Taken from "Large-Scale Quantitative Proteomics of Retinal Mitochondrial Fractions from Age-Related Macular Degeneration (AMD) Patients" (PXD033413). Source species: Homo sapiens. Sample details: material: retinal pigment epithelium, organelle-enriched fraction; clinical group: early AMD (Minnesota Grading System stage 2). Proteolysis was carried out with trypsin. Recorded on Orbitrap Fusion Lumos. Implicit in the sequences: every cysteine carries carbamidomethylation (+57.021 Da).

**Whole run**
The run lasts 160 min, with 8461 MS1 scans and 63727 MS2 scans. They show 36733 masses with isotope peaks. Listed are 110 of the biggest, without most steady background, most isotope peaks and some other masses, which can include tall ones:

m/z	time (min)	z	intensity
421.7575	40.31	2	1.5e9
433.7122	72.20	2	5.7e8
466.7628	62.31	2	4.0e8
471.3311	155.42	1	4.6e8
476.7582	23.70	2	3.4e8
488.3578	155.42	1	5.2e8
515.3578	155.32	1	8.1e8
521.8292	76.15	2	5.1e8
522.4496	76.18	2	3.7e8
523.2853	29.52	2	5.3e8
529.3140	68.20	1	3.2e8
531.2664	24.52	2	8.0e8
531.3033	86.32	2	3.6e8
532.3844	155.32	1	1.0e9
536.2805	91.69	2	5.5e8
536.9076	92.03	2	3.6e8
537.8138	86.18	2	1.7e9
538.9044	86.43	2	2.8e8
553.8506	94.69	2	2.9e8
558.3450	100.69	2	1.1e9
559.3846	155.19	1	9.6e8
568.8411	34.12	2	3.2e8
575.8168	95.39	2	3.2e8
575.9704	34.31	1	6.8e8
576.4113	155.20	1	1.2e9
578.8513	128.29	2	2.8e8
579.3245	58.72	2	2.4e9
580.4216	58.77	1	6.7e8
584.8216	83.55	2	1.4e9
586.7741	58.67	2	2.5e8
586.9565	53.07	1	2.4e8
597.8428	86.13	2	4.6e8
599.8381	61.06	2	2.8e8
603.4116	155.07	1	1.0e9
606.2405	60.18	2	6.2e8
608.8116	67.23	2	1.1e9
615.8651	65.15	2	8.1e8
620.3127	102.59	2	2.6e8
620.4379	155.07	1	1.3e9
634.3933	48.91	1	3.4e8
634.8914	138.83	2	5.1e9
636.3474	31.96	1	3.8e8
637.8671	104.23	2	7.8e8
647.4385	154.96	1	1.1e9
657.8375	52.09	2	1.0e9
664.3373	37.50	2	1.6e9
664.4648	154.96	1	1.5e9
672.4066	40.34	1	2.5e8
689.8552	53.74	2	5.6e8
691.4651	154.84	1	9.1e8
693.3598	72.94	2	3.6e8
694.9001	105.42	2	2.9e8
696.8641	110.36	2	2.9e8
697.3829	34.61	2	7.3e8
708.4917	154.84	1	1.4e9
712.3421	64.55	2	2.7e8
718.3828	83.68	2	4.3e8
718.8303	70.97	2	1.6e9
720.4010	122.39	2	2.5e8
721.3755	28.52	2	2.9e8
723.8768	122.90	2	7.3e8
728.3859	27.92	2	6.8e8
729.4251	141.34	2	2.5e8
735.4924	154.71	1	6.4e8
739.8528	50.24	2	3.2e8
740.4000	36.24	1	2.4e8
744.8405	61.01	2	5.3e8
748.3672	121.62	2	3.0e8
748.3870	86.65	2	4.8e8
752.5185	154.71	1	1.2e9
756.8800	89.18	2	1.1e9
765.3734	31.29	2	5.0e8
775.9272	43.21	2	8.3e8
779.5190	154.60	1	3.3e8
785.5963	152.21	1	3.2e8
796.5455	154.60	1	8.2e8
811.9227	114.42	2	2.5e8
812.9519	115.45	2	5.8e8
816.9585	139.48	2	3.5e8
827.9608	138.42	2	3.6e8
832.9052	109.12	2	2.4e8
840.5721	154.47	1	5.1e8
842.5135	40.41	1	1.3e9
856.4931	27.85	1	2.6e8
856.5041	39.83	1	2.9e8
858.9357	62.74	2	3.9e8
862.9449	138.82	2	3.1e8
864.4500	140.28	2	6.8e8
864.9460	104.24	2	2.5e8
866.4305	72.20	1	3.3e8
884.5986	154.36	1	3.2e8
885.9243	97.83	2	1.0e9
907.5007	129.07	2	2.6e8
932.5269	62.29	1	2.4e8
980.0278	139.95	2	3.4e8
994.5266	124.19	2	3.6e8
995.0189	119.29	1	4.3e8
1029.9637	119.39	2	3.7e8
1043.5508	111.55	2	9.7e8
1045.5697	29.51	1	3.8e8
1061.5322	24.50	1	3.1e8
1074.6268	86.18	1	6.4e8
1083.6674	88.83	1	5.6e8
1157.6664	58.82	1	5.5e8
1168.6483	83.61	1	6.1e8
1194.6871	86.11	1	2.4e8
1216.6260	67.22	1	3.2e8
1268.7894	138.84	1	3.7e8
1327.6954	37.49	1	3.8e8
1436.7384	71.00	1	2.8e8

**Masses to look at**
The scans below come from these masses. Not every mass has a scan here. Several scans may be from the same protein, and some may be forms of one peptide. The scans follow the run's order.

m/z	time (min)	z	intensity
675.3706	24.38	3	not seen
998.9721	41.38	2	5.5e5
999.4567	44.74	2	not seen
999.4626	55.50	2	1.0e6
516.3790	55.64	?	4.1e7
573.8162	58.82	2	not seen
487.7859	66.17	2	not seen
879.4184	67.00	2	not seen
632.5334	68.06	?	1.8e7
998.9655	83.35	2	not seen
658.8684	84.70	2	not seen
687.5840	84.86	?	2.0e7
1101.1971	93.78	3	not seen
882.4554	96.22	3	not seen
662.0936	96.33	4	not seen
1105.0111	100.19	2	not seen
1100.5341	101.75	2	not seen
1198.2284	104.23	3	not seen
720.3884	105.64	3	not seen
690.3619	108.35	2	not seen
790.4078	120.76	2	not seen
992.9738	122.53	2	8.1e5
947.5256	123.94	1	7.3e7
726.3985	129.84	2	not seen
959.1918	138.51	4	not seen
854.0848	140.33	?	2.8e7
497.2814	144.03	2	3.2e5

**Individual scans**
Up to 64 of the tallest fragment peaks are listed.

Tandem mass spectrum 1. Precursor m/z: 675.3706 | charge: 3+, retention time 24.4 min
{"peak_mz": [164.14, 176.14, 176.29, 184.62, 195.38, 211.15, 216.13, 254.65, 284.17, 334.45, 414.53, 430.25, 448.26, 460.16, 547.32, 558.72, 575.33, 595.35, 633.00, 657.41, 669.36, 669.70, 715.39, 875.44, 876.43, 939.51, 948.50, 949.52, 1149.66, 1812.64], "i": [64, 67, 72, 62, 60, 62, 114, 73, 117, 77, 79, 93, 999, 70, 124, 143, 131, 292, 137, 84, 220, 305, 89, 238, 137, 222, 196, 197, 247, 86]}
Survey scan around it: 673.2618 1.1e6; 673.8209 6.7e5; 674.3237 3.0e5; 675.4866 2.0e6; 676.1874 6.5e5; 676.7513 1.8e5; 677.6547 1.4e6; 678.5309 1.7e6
Annotation: y2 +HK 284.17, y5 +PIT 595.35, y8 +SEK 939.51, y10 +PL 1149.66, y10^2 575.33, y17^2 948.50, b2 +KS 216.13, b8 875.44, precursor-H2O^3 669.36, precursor-NH3^3 669.70
Likeliest peptide: KSDLDTSKPLSEKPITHK, probability 0.90
From: Solute carrier family 12 member 2 (SLC12A2, P55011)

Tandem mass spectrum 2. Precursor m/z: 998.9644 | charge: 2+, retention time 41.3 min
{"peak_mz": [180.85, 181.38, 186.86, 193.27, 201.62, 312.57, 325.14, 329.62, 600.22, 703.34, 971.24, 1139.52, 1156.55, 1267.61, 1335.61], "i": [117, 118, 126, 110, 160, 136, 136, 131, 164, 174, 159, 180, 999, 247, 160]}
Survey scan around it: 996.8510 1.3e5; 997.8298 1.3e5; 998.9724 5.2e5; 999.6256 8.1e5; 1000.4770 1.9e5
Annotation: y6 703.34, y10 1156.55, y10-NH3 1139.52, y11-NH3 1267.61
Likeliest peptide: IGTDYYQPEQVQEQNGK, probability 0.60
From: Interphotoreceptor matrix proteoglycan 2 (IMPG2, Q9BZV3), if the peptide is right

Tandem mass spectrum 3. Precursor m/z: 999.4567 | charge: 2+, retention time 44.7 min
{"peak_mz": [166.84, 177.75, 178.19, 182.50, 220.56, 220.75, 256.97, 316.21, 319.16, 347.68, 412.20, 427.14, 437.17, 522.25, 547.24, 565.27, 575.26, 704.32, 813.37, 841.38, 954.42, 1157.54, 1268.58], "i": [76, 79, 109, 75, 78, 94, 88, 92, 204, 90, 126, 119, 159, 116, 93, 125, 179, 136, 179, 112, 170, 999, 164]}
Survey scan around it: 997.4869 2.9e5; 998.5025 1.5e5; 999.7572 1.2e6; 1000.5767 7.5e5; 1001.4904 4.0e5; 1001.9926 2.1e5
Annotation: y3 +N[Deamidated]GK 319.16, y6 +QEQ 704.32, y10 1157.54, b7 841.38, y11-NH3 1268.58, int GTDY 437.17
Likeliest peptide: IGTDYYQPEQVQEQN[Deamidated]GK, probability 0.55
From: Interphotoreceptor matrix proteoglycan 2 (IMPG2, Q9BZV3), if the peptide is right

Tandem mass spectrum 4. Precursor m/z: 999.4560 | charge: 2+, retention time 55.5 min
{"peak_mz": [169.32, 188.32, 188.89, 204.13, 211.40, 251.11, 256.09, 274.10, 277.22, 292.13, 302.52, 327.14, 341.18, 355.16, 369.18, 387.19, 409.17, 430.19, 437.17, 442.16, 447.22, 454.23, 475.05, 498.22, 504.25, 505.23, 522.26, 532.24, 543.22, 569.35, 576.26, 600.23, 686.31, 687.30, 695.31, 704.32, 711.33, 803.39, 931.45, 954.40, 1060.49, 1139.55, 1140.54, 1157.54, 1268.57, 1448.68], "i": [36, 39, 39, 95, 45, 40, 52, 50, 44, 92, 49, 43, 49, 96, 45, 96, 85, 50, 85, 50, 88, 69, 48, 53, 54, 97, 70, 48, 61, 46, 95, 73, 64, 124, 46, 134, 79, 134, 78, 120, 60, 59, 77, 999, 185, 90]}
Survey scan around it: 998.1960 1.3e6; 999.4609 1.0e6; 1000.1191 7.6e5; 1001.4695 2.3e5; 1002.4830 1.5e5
Annotation: y2 +GK 204.13, y4 +QN[Deamidated] 447.22, y5 +E 576.26, y6 +Q 704.32, y7 +V 803.39, y8 +Q 931.45, y9 +E 1060.49, y10 +P 1157.54, b4 387.19, y4-NH3 430.19, y6-H2O 686.31, y6-NH3 687.30, y11-NH3 1268.57, b5-H2O 532.24, int GTD-H2O 256.09, int GTD 274.10, int YQ 292.13, int YY 327.14, int QPE 355.16, int GTDY 437.17, int DYY 442.16, int PEQV 454.23, int PEQVQE 711.33
Likeliest peptide: IGTDYYQPEQVQEQN[Deamidated]GK, probability 0.95
From: Interphotoreceptor matrix proteoglycan 2 (IMPG2, Q9BZV3)

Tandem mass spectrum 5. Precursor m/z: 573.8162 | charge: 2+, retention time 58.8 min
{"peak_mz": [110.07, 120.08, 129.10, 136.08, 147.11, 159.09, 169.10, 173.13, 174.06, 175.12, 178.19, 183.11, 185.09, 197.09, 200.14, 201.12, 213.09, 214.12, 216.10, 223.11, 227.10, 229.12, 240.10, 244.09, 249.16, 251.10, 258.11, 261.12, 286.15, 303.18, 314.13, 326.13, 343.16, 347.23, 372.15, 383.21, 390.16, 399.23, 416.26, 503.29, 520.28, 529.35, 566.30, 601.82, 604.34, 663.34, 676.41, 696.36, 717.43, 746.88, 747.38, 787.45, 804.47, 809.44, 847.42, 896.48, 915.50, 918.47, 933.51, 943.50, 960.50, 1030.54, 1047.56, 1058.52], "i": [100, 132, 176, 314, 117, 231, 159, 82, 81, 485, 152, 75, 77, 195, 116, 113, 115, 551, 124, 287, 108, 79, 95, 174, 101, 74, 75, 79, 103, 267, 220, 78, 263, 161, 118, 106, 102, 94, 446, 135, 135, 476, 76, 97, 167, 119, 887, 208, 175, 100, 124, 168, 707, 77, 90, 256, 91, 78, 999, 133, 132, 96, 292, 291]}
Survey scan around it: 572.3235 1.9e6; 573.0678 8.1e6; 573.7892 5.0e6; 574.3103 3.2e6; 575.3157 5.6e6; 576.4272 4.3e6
Annotation: y1 +R 175.12, y2 +Q 303.18, y3 +L 416.26, y4 +L 529.35, y5 +F 676.41, y6 +Q 804.47, y7 +E 933.51, y8 +N 1047.56, b2 +VN 214.12, b3 +E 343.16, y2-NH3 286.15, y6-NH3 787.45, y7-H2O 915.50, y8-NH3 1030.54, b2-NH3 197.09, b3-NH3 326.13, int NE-CO 216.10, int EQ-H2O 240.10, int NE 244.09, int EQ 258.11, int NEQ 372.15, imm(F) 120.08
Likeliest peptide: VNEQFLLQR, probability 0.99
From: Very long-chain specific acyl-CoA dehydrogenase, mitochondrial (ACADVL, P49748)

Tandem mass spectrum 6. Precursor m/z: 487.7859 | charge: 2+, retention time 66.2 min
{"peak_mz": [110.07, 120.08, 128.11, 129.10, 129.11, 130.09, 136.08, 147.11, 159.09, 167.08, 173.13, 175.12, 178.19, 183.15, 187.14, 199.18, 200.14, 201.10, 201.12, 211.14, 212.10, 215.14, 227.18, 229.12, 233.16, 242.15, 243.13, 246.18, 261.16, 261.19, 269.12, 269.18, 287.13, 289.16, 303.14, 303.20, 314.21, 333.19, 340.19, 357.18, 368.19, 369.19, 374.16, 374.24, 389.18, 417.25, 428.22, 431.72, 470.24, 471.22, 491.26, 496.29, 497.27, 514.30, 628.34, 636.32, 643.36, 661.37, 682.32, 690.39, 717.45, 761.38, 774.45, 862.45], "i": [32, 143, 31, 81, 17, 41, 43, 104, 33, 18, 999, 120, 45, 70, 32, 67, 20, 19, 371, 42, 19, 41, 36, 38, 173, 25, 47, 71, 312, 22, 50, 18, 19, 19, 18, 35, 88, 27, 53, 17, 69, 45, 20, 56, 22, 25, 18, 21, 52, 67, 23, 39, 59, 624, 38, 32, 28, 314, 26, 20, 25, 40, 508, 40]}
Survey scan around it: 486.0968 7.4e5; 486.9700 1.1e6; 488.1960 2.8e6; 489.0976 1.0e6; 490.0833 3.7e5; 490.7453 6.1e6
Annotation: y1 +K 147.11, y2 +V 246.18, y3 +G 303.20, y4 +N 417.25, y5 +P 514.30, y6 +F 661.37, y7 +L 774.45, b2 +SI 201.12, b3 +L 314.21, y1-H2O 129.10, y1-NH3 130.09, y5-NH3 497.27, a2 173.13, int IL-CO 199.18, int PN 212.10, int IL 227.18, int LF-CO 233.16, int LF 261.16, int PNG 269.12, int PNGV 368.19, int ILF 374.24, imm(F) 120.08
Likeliest peptide: SILFPNGVK, probability 0.99
From: Interphotoreceptor matrix proteoglycan 2 (IMPG2, Q9BZV3)

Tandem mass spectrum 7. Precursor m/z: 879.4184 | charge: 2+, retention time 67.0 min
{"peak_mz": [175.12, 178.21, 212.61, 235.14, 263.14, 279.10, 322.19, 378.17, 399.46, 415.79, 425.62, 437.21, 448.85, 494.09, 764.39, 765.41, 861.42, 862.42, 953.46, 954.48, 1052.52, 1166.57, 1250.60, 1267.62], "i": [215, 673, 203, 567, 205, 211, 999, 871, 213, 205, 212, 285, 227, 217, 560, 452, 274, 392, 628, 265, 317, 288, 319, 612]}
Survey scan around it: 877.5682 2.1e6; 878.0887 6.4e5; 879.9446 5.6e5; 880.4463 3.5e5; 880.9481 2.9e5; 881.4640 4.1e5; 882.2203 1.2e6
Annotation: -
Likeliest peptide: no reliable match

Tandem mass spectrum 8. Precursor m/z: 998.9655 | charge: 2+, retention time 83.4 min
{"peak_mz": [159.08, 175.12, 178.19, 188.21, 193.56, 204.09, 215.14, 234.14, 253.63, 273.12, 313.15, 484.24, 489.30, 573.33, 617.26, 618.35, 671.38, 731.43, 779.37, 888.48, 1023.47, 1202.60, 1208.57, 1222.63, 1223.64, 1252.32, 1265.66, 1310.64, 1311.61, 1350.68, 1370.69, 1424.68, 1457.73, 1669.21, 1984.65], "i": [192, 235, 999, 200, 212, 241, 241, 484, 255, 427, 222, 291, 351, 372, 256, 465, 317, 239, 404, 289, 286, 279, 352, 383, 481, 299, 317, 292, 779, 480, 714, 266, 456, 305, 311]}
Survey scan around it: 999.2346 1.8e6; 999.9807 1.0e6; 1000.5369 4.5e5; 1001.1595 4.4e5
Annotation: y2 +SK 234.14, y5 +AAI 489.30, y6 +E 618.35, y7 +I 731.43, y11 1222.63, y13 +GA 1350.68, b2 +SA 159.08, b3 +N 273.12, y11+i 1223.64
Likeliest peptide: SANMDQGATDFQIEAAISK, probability 0.90
From: Very long-chain specific acyl-CoA dehydrogenase, mitochondrial (ACADVL, P49748)

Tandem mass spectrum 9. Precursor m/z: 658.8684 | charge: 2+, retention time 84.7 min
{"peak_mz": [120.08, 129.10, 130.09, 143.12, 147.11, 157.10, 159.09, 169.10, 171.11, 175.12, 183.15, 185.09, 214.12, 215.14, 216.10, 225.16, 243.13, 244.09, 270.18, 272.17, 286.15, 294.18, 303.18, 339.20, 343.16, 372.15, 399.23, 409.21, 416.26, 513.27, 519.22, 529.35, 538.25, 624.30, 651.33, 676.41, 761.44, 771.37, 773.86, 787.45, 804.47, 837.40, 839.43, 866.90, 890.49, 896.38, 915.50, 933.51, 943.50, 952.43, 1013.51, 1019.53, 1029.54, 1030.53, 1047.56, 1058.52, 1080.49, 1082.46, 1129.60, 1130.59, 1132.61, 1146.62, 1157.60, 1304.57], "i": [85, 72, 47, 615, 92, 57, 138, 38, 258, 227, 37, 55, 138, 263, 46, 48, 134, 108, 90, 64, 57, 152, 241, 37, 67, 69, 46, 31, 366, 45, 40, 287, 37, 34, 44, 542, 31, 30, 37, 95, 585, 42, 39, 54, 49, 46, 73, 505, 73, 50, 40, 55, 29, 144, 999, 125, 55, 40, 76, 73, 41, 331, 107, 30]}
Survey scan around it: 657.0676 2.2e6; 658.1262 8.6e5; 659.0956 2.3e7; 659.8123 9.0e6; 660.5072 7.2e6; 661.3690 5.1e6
Compared with scan 5, the neutral mass is about 170.10 Da heavier. Shared peaks include that scan's y1, y2, y3, y4, y5, y6, y7 and y8. Shifted by that mass: that scan's b3 to 513.27 (b5 here).
Annotation: y1 +R 175.12, y2 +Q 303.18, y3 +L 416.26, y4 +L 529.35, y5 +F 676.41, y6 +Q 804.47, y7 +E 933.51, y8 +N 1047.56, y9 +V 1146.62, b2 +GI 171.11, b3 +V 270.18, b5 +NE 513.27, y2-NH3 286.15, y3-NH3 399.23, y6-NH3 787.45, y7-H2O 915.50, y8-H2O 1029.54, y8-NH3 1030.53, y9-NH3 1129.60, b6-NH3 624.30, b7-NH3 771.37, a2 143.12, int VN 214.12, int NE-CO 216.10, int NE 244.09, int VNE 343.16, int NEQ 372.15, int NEQF 519.22, imm(F) 120.08
Likeliest peptide: GIVNEQFLLQR, probability 0.99
From: Very long-chain specific acyl-CoA dehydrogenase, mitochondrial (ACADVL, P49748)

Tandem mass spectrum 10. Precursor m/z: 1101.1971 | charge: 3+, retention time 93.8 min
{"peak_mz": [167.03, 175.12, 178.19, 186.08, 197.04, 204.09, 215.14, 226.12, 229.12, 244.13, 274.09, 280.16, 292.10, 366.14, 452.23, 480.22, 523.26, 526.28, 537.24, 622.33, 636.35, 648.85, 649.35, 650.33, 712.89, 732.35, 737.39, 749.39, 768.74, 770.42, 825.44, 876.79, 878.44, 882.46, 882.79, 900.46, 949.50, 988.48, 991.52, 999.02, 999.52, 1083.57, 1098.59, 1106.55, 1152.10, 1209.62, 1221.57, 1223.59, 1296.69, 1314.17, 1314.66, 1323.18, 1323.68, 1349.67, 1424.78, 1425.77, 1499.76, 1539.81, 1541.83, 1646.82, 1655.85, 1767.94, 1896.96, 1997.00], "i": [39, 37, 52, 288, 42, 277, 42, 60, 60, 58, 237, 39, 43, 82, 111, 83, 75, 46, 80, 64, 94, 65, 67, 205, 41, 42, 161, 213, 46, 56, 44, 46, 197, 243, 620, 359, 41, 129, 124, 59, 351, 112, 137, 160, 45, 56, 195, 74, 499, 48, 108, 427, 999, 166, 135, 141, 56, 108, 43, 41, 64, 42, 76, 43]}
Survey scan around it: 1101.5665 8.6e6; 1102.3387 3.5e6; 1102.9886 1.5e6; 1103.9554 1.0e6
Annotation: y1 +R 175.12, y4 +SNF 523.26, y5 +I 636.35, y6 +T 737.39, y7 +Y 900.46, y8 +V 999.52, y9 +V 1098.59, y11 +PT 1296.69, y11^2 648.85, y12 +K 1424.78, y12^2 712.89, y13 +D 1539.81, y13^2 770.42, y15 +LD 1767.94, y16 +E 1896.96, y19^2 +GLV 1083.57, y20^2 +H 1152.10, b2 +VE 229.12, b4 +NH 480.22, b5 +G 537.24, b6 +L 650.33, b7 +V 749.39, b8 +E 878.44, b9 +L 991.52, b10 +D 1106.55, b11 +D 1221.57, b12 +K 1349.67, b15 +PTV 1646.82, a4 452.23, a6 622.33, ox HexNAc-H2O 186.08, ox HexNAc 204.09, ox NeuAc-H2O 274.09, ox NeuAc 292.10, ox HexHexNAc 366.14, Y0^2 1323.18, int TI 215.14, int DK 244.13, y11^2+i 649.35, Y0^2+i 1323.68
Likeliest peptide: VENHGLVELDDKPTVVYTISNFR with O-linked sugar of composition HexNAc1Hex1NeuAc1 (+656.228 Da); the site is not settled, probability 0.90
From: Interphotoreceptor matrix proteoglycan 2 (IMPG2, Q9BZV3)

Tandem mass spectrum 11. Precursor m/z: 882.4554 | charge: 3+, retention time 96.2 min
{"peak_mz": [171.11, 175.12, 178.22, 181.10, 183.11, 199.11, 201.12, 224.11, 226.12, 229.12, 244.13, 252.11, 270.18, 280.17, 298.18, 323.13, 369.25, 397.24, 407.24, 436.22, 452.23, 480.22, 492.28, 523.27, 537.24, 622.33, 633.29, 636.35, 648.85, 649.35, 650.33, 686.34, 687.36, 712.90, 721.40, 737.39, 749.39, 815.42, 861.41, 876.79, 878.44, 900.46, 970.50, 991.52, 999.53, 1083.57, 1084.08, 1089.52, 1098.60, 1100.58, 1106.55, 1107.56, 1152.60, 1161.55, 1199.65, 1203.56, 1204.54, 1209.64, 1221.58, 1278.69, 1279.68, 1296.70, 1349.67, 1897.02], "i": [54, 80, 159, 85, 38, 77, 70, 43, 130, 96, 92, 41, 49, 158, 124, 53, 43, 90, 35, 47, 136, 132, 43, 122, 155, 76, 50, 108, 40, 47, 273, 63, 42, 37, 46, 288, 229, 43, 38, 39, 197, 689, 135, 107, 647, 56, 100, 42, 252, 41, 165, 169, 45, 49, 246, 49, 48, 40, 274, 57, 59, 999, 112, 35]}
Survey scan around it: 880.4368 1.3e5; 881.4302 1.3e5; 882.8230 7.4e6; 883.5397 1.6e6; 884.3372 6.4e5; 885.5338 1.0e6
Annotation: y1 +R 175.12, y4 +SNF 523.27, y5 +I 636.35, y6 +T 737.39, y7 +Y 900.46, y8 +V 999.53, y9 +V 1098.60, y10 +T 1199.65, y11 +P 1296.70, y11^2 648.85, y12^2 +K 712.90, y19^2 1083.57, b2 +VE 229.12, b4 +NH 480.22, b5 +G 537.24, b6 +L 650.33, b7 +V 749.39, b8 +E 878.44, b9 +L 991.52, b10 +D 1106.55, b11 +D 1221.58, b12 +K 1349.67, y11-H2O 1278.69, y11-NH3 1279.68, b6-NH3 633.29, b8-NH3 861.41, b10-NH3 1089.52, b11-H2O 1203.56, b11-NH3 1204.54, b15-NH3^2 815.42, a2 201.12, a4 452.23, a6 622.33, a7 721.40, precursor-NH3^3 876.79, int GL 171.11, int PT-H2O 181.10, int PT 199.11, int NH-CO 224.11, int DK 244.13, int NH 252.11, int GLV 270.18, int PTV-H2O 280.17, int PTV 298.18, int PTVV 397.24, int HGLV 407.24, y11^2+i 649.35, b10+i 1107.56
Likeliest peptide: VENHGLVELDDKPTVVYTISNFR, probability 0.99
From: Interphotoreceptor matrix proteoglycan 2 (IMPG2, Q9BZV3)

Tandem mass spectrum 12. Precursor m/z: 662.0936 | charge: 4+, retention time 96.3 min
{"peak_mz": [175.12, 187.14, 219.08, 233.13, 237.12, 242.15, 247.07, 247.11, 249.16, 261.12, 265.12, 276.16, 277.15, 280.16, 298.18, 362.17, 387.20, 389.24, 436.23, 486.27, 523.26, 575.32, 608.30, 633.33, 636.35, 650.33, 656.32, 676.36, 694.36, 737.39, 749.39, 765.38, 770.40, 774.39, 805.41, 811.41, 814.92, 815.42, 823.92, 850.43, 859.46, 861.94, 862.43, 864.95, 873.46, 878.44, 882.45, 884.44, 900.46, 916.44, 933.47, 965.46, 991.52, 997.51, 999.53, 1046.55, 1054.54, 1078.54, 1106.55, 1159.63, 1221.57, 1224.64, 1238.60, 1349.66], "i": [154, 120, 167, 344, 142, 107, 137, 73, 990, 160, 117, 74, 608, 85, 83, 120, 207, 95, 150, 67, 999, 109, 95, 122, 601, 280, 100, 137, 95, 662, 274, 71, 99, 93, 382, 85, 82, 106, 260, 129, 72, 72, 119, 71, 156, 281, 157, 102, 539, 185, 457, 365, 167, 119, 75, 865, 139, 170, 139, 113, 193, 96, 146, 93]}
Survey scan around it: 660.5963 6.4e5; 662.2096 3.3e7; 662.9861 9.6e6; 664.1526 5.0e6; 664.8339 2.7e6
Same neutral mass as scan 11, in a different charge state and at about the same time. The peaks in common include that scan's b11, b12, y1, y4, y5, y6, y7 and y8.
Annotation: y1 +R 175.12, y3 +NF 436.23, y4 +S 523.26, y5 +I 636.35, y6 +T 737.39, y7 +Y 900.46, y8 +V 999.53, b6 650.33, b7 +V 749.39, b8 +E 878.44, b9 +L 991.52, b10 +D 1106.55, b11 +D 1221.57, b12 +K 1349.66, b14^2 +PT 774.39, b15^2 +V 823.92, b16^2 +V 873.46, y7-H2O 882.45, y18-NH3^2 1046.55, b14-H2O^2 765.38, b15-H2O^2 814.92, int YT-CO 237.12, int YT-H2O 247.11, int YT 265.12, int PTV-H2O 280.16, int PTV 298.18, b15-H2O^2+i 815.42
Likeliest peptide: VENHGLVELDDKPTVVYTISNFR, probability 0.99
From: Interphotoreceptor matrix proteoglycan 2 (IMPG2, Q9BZV3)
Another precursor seems to contribute: YLLQETWLEK (2+, m/z 661.85): y2 276.16, b2 277.15, y3 389.24, y4 575.32, y5 676.36, y6 805.41, y7 933.47, y9 1159.63

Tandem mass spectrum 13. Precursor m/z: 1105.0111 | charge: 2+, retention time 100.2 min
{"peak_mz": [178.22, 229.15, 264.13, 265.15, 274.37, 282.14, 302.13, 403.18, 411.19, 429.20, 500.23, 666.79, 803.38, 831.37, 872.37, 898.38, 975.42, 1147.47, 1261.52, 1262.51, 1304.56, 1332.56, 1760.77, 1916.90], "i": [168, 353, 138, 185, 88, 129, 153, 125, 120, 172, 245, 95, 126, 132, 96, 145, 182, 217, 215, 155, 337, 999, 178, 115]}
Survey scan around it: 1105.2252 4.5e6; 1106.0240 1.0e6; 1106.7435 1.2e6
Annotation: y2 +FV 265.15, b3 +RMD 403.18, b9 831.37, b11 +GS 975.42, b13 +GD 1147.47, b14 +N 1261.52, b15 +A 1332.56, b15^2 666.79, b19 1760.77, b19-NH3^2 872.37, a9 803.38, a15 1304.56, int TEA 302.13, int PTTE 429.20, int PTTEA 500.23
Likeliest peptide: RMDGGSGGLGSGDNAPTTEALFV, probability 0.90
From: Mitochondrial carrier homolog 1 (MTCH1, Q9NZJ7)

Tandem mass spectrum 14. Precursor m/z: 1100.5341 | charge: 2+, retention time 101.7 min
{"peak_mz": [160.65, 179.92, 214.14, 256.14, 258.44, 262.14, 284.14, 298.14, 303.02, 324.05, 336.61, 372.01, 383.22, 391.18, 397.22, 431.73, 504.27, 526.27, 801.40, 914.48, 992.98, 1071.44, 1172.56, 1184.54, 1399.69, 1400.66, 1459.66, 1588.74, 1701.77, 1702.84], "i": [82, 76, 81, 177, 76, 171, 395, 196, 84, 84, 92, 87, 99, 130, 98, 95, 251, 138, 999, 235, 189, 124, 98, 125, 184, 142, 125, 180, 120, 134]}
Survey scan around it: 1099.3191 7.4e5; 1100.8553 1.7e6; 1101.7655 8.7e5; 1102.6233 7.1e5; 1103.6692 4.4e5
Annotation: y2 +DK 262.14, y3 +E 391.18, y4 +I 504.27, y7 +PAE 801.40, y8 +L 914.48, y13 1459.66, y14 +E 1588.74, y15 +L 1701.77, y17^2 +PW 992.98, b12 1399.69, int PW-CO 256.14, int PW 284.14, int PAE 298.14, int PWL 397.22, int PWLE 526.27
Likeliest peptide: SKPWLEDDDSLLPAEIEDK, probability 0.99
From: Interphotoreceptor matrix proteoglycan 2 (IMPG2, Q9BZV3)

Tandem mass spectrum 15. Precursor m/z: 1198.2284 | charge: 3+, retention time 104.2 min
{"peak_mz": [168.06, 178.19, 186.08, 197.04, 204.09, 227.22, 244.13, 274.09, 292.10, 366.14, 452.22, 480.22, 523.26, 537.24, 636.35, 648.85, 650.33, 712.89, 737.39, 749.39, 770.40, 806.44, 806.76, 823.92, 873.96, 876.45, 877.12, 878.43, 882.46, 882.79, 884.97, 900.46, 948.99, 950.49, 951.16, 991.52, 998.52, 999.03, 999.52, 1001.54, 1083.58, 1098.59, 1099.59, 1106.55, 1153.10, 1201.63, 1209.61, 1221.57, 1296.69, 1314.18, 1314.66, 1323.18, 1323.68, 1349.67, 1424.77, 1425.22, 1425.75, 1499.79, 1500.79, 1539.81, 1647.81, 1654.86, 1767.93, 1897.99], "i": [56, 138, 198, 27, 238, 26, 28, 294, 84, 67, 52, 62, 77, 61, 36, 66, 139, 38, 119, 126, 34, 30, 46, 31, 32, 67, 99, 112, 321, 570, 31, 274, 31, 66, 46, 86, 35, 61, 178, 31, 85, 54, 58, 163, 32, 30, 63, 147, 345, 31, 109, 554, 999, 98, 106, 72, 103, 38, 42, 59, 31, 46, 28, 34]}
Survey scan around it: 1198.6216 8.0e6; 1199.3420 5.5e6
Annotation: y4 523.26, y5 +I 636.35, y6 +T 737.39, y7 +Y 900.46, y8 +V 999.52, y9 +V 1098.59, y11 +PT 1296.69, y11^2 648.85, y12 +K 1424.77, y12^2 712.89, y13 +D 1539.81, y13^2 770.40, y14 +D 1654.86, y15 +L 1767.93, y16^2 +E 948.99, y17^2 +V 998.52, y19^2 +GL 1083.58, b4 480.22, b5 +G 537.24, b6 +L 650.33, b7 +V 749.39, b8 +E 878.43, b9 +L 991.52, b10 +D 1106.55, b11 +D 1221.57, b12 +K 1349.67, b15^2 +PTV 823.92, y7-H2O 882.46, a4 452.22, ox HexNAc-2H2O 168.06, ox HexNAc-H2O 186.08, ox HexNAc 204.09, ox NeuAc-H2O 274.09, ox NeuAc 292.10, ox HexHexNAc 366.14, Y0^2 1323.18, int DK 244.13, y17^2+i 999.03, y9+i 1099.59, Y0^2+i 1323.68
Likeliest peptide: VENHGLVELDDKPTVVYTISNFR + O-linked sugar of composition HexNAc1Hex1NeuAc2 (+947.323 Da) (site open), probability 0.90
From: Interphotoreceptor matrix proteoglycan 2 (IMPG2, Q9BZV3)

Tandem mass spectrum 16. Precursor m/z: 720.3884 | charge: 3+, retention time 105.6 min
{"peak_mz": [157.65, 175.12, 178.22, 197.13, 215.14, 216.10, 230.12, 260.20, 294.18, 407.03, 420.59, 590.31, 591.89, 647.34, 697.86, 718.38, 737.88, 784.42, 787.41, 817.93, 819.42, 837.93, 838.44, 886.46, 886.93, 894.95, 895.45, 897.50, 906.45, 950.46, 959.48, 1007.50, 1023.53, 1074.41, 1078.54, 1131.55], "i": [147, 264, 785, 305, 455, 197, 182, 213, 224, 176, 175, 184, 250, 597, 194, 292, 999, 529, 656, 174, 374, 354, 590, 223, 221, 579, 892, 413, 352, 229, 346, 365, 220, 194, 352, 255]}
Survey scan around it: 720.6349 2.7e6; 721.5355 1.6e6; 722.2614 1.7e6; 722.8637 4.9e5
Annotation: y2 +IK 260.20, y5 +SQD 590.31, y6 +G 647.34, y7 +A 718.38, y8 +T 819.42, y9 +S 906.45, y10 +T 1007.50, y11 +A 1078.54, b7 784.42, b8 +L 897.50, y12-H2O 1131.55, int AGS 216.10
Likeliest peptide: VKDELQALLAATSTAGSQDIK, probability 0.99
From: Alpha-1-syntrophin (SNTA1, Q13424)

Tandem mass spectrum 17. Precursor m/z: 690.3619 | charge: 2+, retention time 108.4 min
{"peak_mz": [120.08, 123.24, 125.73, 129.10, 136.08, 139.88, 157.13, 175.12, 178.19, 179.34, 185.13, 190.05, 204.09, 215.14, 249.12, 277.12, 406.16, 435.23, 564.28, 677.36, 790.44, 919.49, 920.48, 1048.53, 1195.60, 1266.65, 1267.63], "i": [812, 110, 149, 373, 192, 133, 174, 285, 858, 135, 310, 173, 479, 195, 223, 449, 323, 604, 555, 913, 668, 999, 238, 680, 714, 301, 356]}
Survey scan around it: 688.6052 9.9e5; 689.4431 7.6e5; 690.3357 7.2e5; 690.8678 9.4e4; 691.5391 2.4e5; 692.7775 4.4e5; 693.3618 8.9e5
Annotation: y1 +R 175.12, y3 +PY 435.23, y4 +E 564.28, y5 +I 677.36, y6 +I 790.44, y7 +E 919.49, y8 +E 1048.53, y9 +F 1195.60, b2 +IA 185.13, a2 157.13, int FE-CO 249.12, int FE 277.12, int FEE 406.16, imm(F) 120.08, imm(Y) 136.08
Likeliest peptide: IAFEEIIEPYR, probability 0.99
From: Solute carrier family 12 member 2 (SLC12A2, P55011)

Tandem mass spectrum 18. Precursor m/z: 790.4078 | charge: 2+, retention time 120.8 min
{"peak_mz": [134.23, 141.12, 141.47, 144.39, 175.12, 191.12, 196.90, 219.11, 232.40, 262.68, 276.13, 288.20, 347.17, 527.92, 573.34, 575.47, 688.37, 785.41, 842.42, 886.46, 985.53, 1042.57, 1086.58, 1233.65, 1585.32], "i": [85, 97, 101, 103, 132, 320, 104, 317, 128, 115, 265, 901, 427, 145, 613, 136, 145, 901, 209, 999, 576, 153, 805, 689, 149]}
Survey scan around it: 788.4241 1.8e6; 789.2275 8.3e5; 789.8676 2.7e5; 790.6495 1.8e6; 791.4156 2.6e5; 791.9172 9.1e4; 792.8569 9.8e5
Annotation: y1 +R 175.12, y2 +L 288.20, y5 +GID 573.34, y6 +D 688.37, y7 +P 785.41, y8 +T 886.46, y9 +V 985.53, y10 +T 1086.58, y11 +F 1233.65, b2 +AF 219.11, b3 +Q 347.17, a2 191.12, int FQ 276.13
Likeliest peptide: AFQFTVTPDGIDLR, probability 0.99
From: Carnitine O-palmitoyltransferase 1, liver isoform (CPT1A, P50416)

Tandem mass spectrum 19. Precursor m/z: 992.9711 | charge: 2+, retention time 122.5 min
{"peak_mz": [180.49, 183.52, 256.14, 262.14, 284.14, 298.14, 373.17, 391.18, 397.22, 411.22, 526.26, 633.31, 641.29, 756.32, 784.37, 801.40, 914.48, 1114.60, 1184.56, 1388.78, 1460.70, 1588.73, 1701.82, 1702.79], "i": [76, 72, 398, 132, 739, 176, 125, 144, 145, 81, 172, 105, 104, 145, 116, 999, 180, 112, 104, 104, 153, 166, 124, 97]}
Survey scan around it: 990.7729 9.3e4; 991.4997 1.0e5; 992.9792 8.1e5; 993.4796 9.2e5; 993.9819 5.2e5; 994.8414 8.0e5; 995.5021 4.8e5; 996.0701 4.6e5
Against scan 14, the neutral mass is about 215.13 Da lighter. Recurring here: that scan's y2, y3, y7, y8 and y14. Shifted by that mass: that scan's b12 to 1184.56 (b10 here).
Annotation: y2 +DK 262.14, y3 +E 391.18, y5 +EI 633.31, y7 +PA 801.40, y8 +L 914.48, y10 +SL 1114.60, y14 1588.73, y15 +L 1701.82, b2 +PW 284.14, b3 +L 397.22, b4 +E 526.26, b5 +D 641.29, b6 +D 756.32, b10 1184.56, y3-H2O 373.17, y7-NH3 784.37, a2 256.14, int PAE 298.14
Likeliest peptide: PWLEDDDSLLPAEIEDK, probability 0.99
From: Interphotoreceptor matrix proteoglycan 2 (IMPG2, Q9BZV3)

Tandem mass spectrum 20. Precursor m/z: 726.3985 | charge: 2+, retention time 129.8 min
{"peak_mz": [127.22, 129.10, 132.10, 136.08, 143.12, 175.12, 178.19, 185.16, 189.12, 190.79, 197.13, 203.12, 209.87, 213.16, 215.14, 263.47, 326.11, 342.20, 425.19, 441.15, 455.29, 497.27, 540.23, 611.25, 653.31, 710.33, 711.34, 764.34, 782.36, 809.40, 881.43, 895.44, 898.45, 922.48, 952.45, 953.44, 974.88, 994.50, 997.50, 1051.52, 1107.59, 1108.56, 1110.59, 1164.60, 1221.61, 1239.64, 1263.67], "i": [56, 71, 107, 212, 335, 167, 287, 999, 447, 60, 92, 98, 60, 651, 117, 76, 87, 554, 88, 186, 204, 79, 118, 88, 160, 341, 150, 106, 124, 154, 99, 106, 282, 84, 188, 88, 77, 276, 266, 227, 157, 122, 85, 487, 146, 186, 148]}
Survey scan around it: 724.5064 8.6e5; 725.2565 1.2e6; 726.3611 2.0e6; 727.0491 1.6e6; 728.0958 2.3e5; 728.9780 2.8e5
Annotation: y1 +I 132.10, y2 +G 189.12, y9 898.45, y10 +V 997.50, y11 +I 1110.59, y12 +E 1239.64, b2 +LV 213.16, b3 +E 342.20, b4 +I 455.29, b9 994.50, b10 +L 1107.59, b11 +G 1164.60, b12 +V 1263.67, y12-H2O 1221.61, a2 185.16, int GMHD 441.15
Likeliest peptide: LVEIVGMHDLGVGI, probability 0.99
From: Very long-chain specific acyl-CoA dehydrogenase, mitochondrial (ACADVL, P49748)

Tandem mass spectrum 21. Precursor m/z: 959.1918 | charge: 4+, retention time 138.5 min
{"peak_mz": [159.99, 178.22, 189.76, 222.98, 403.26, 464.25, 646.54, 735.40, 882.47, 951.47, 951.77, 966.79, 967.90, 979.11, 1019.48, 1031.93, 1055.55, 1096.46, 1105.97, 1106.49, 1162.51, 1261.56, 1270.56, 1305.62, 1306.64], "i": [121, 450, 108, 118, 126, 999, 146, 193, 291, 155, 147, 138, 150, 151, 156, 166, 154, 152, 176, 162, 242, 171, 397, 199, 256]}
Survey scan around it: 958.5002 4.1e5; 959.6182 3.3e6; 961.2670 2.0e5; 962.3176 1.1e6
Annotation: y4 464.25, y7 +TGL 735.40, y8 +F 882.47, b17^2 1031.93, b18-H2O^2 1096.46, b21-NH3^2 1261.56
Likeliest peptide: EELQDSSSFHHQHLEEEFISEVENAFTGLPGYK, probability 0.60
From: Interphotoreceptor matrix proteoglycan 2 (IMPG2, Q9BZV3), if the peptide is right

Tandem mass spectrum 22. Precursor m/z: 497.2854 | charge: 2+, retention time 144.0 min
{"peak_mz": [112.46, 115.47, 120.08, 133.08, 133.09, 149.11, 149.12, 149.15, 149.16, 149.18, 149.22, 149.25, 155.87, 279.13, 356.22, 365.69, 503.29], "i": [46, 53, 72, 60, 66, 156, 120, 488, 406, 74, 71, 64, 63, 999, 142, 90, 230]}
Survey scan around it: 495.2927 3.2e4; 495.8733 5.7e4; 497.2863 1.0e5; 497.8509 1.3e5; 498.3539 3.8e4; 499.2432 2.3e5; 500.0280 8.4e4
Annotation: y2 +PY 279.13, b4 503.29, int LEL 356.22, imm(F) 120.08
Likeliest peptide: FLELLVPY, probability 0.55
From: Interphotoreceptor matrix proteoglycan 2 (IMPG2, Q9BZV3), if the peptide is right

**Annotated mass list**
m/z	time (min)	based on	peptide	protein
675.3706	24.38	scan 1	KSDLDTSKPLSEKPITHK	SLC12A2
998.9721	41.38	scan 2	IGTDYYQPEQVQEQNGK (uncertain)	IMPG2, if the peptide is right
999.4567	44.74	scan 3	IGTDYYQPEQVQEQN[Deamidated]GK (uncertain)	IMPG2, if the peptide is right
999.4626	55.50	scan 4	IGTDYYQPEQVQEQN[Deamidated]GK	IMPG2
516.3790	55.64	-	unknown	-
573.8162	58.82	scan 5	VNEQFLLQR	ACADVL
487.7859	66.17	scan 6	SILFPNGVK	IMPG2
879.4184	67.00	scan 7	unknown	-
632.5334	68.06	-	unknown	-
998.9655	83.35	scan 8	SANMDQGATDFQIEAAISK	ACADVL
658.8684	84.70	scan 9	GIVNEQFLLQR	ACADVL
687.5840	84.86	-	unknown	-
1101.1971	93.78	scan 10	VENHGLVELDDKPTVVYTISNFR and O-linked sugar of composition HexNAc1Hex1NeuAc1 (+656.228 Da), position not fixed by the fragments	IMPG2
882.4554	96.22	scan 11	VENHGLVELDDKPTVVYTISNFR	IMPG2
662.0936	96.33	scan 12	VENHGLVELDDKPTVVYTISNFR	IMPG2
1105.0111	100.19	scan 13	RMDGGSGGLGSGDNAPTTEALFV	MTCH1
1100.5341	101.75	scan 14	SKPWLEDDDSLLPAEIEDK	IMPG2
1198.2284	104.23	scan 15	VENHGLVELDDKPTVVYTISNFR with O-linked sugar of composition HexNAc1Hex1NeuAc2 (+947.323 Da); the site is not settled	IMPG2
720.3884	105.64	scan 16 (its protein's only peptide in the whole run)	VKDELQALLAATSTAGSQDIK	SNTA1 (rests on one peptide)
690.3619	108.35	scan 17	IAFEEIIEPYR	SLC12A2
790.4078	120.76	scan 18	AFQFTVTPDGIDLR	CPT1A
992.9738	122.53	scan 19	PWLEDDDSLLPAEIEDK	IMPG2
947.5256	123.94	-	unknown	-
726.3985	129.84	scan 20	LVEIVGMHDLGVGI	ACADVL
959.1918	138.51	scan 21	EELQDSSSFHHQHLEEEFISEVENAFTGLPGYK (uncertain)	IMPG2, if the peptide is right
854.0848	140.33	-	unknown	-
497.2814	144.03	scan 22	FLELLVPY (uncertain)	IMPG2, if the peptide is right

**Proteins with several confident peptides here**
- Scans 1 and 17: 2 peptides of Solute carrier family 12 member 2 (SLC12A2, P55011). These scans cover residues 959-976 and 1102-1112 of its 1212 residues.
- Scans 4, 6, 10, 11, 12, 14, 15 and 19: 5 peptides of Interphotoreceptor matrix proteoglycan 2 (IMPG2, Q9BZV3). These scans cover residues 82-90, 333-355, 629-647 and 845-861 of its 1241 residues. Scans 2, 3, 21 and 22 may belong here too.
- Scans 5, 8, 9 and 20: 4 peptides of Very long-chain specific acyl-CoA dehydrogenase, mitochondrial (ACADVL, P49748). These scans cover residues 163-176, 401-419 and 557-567 of its 655 residues.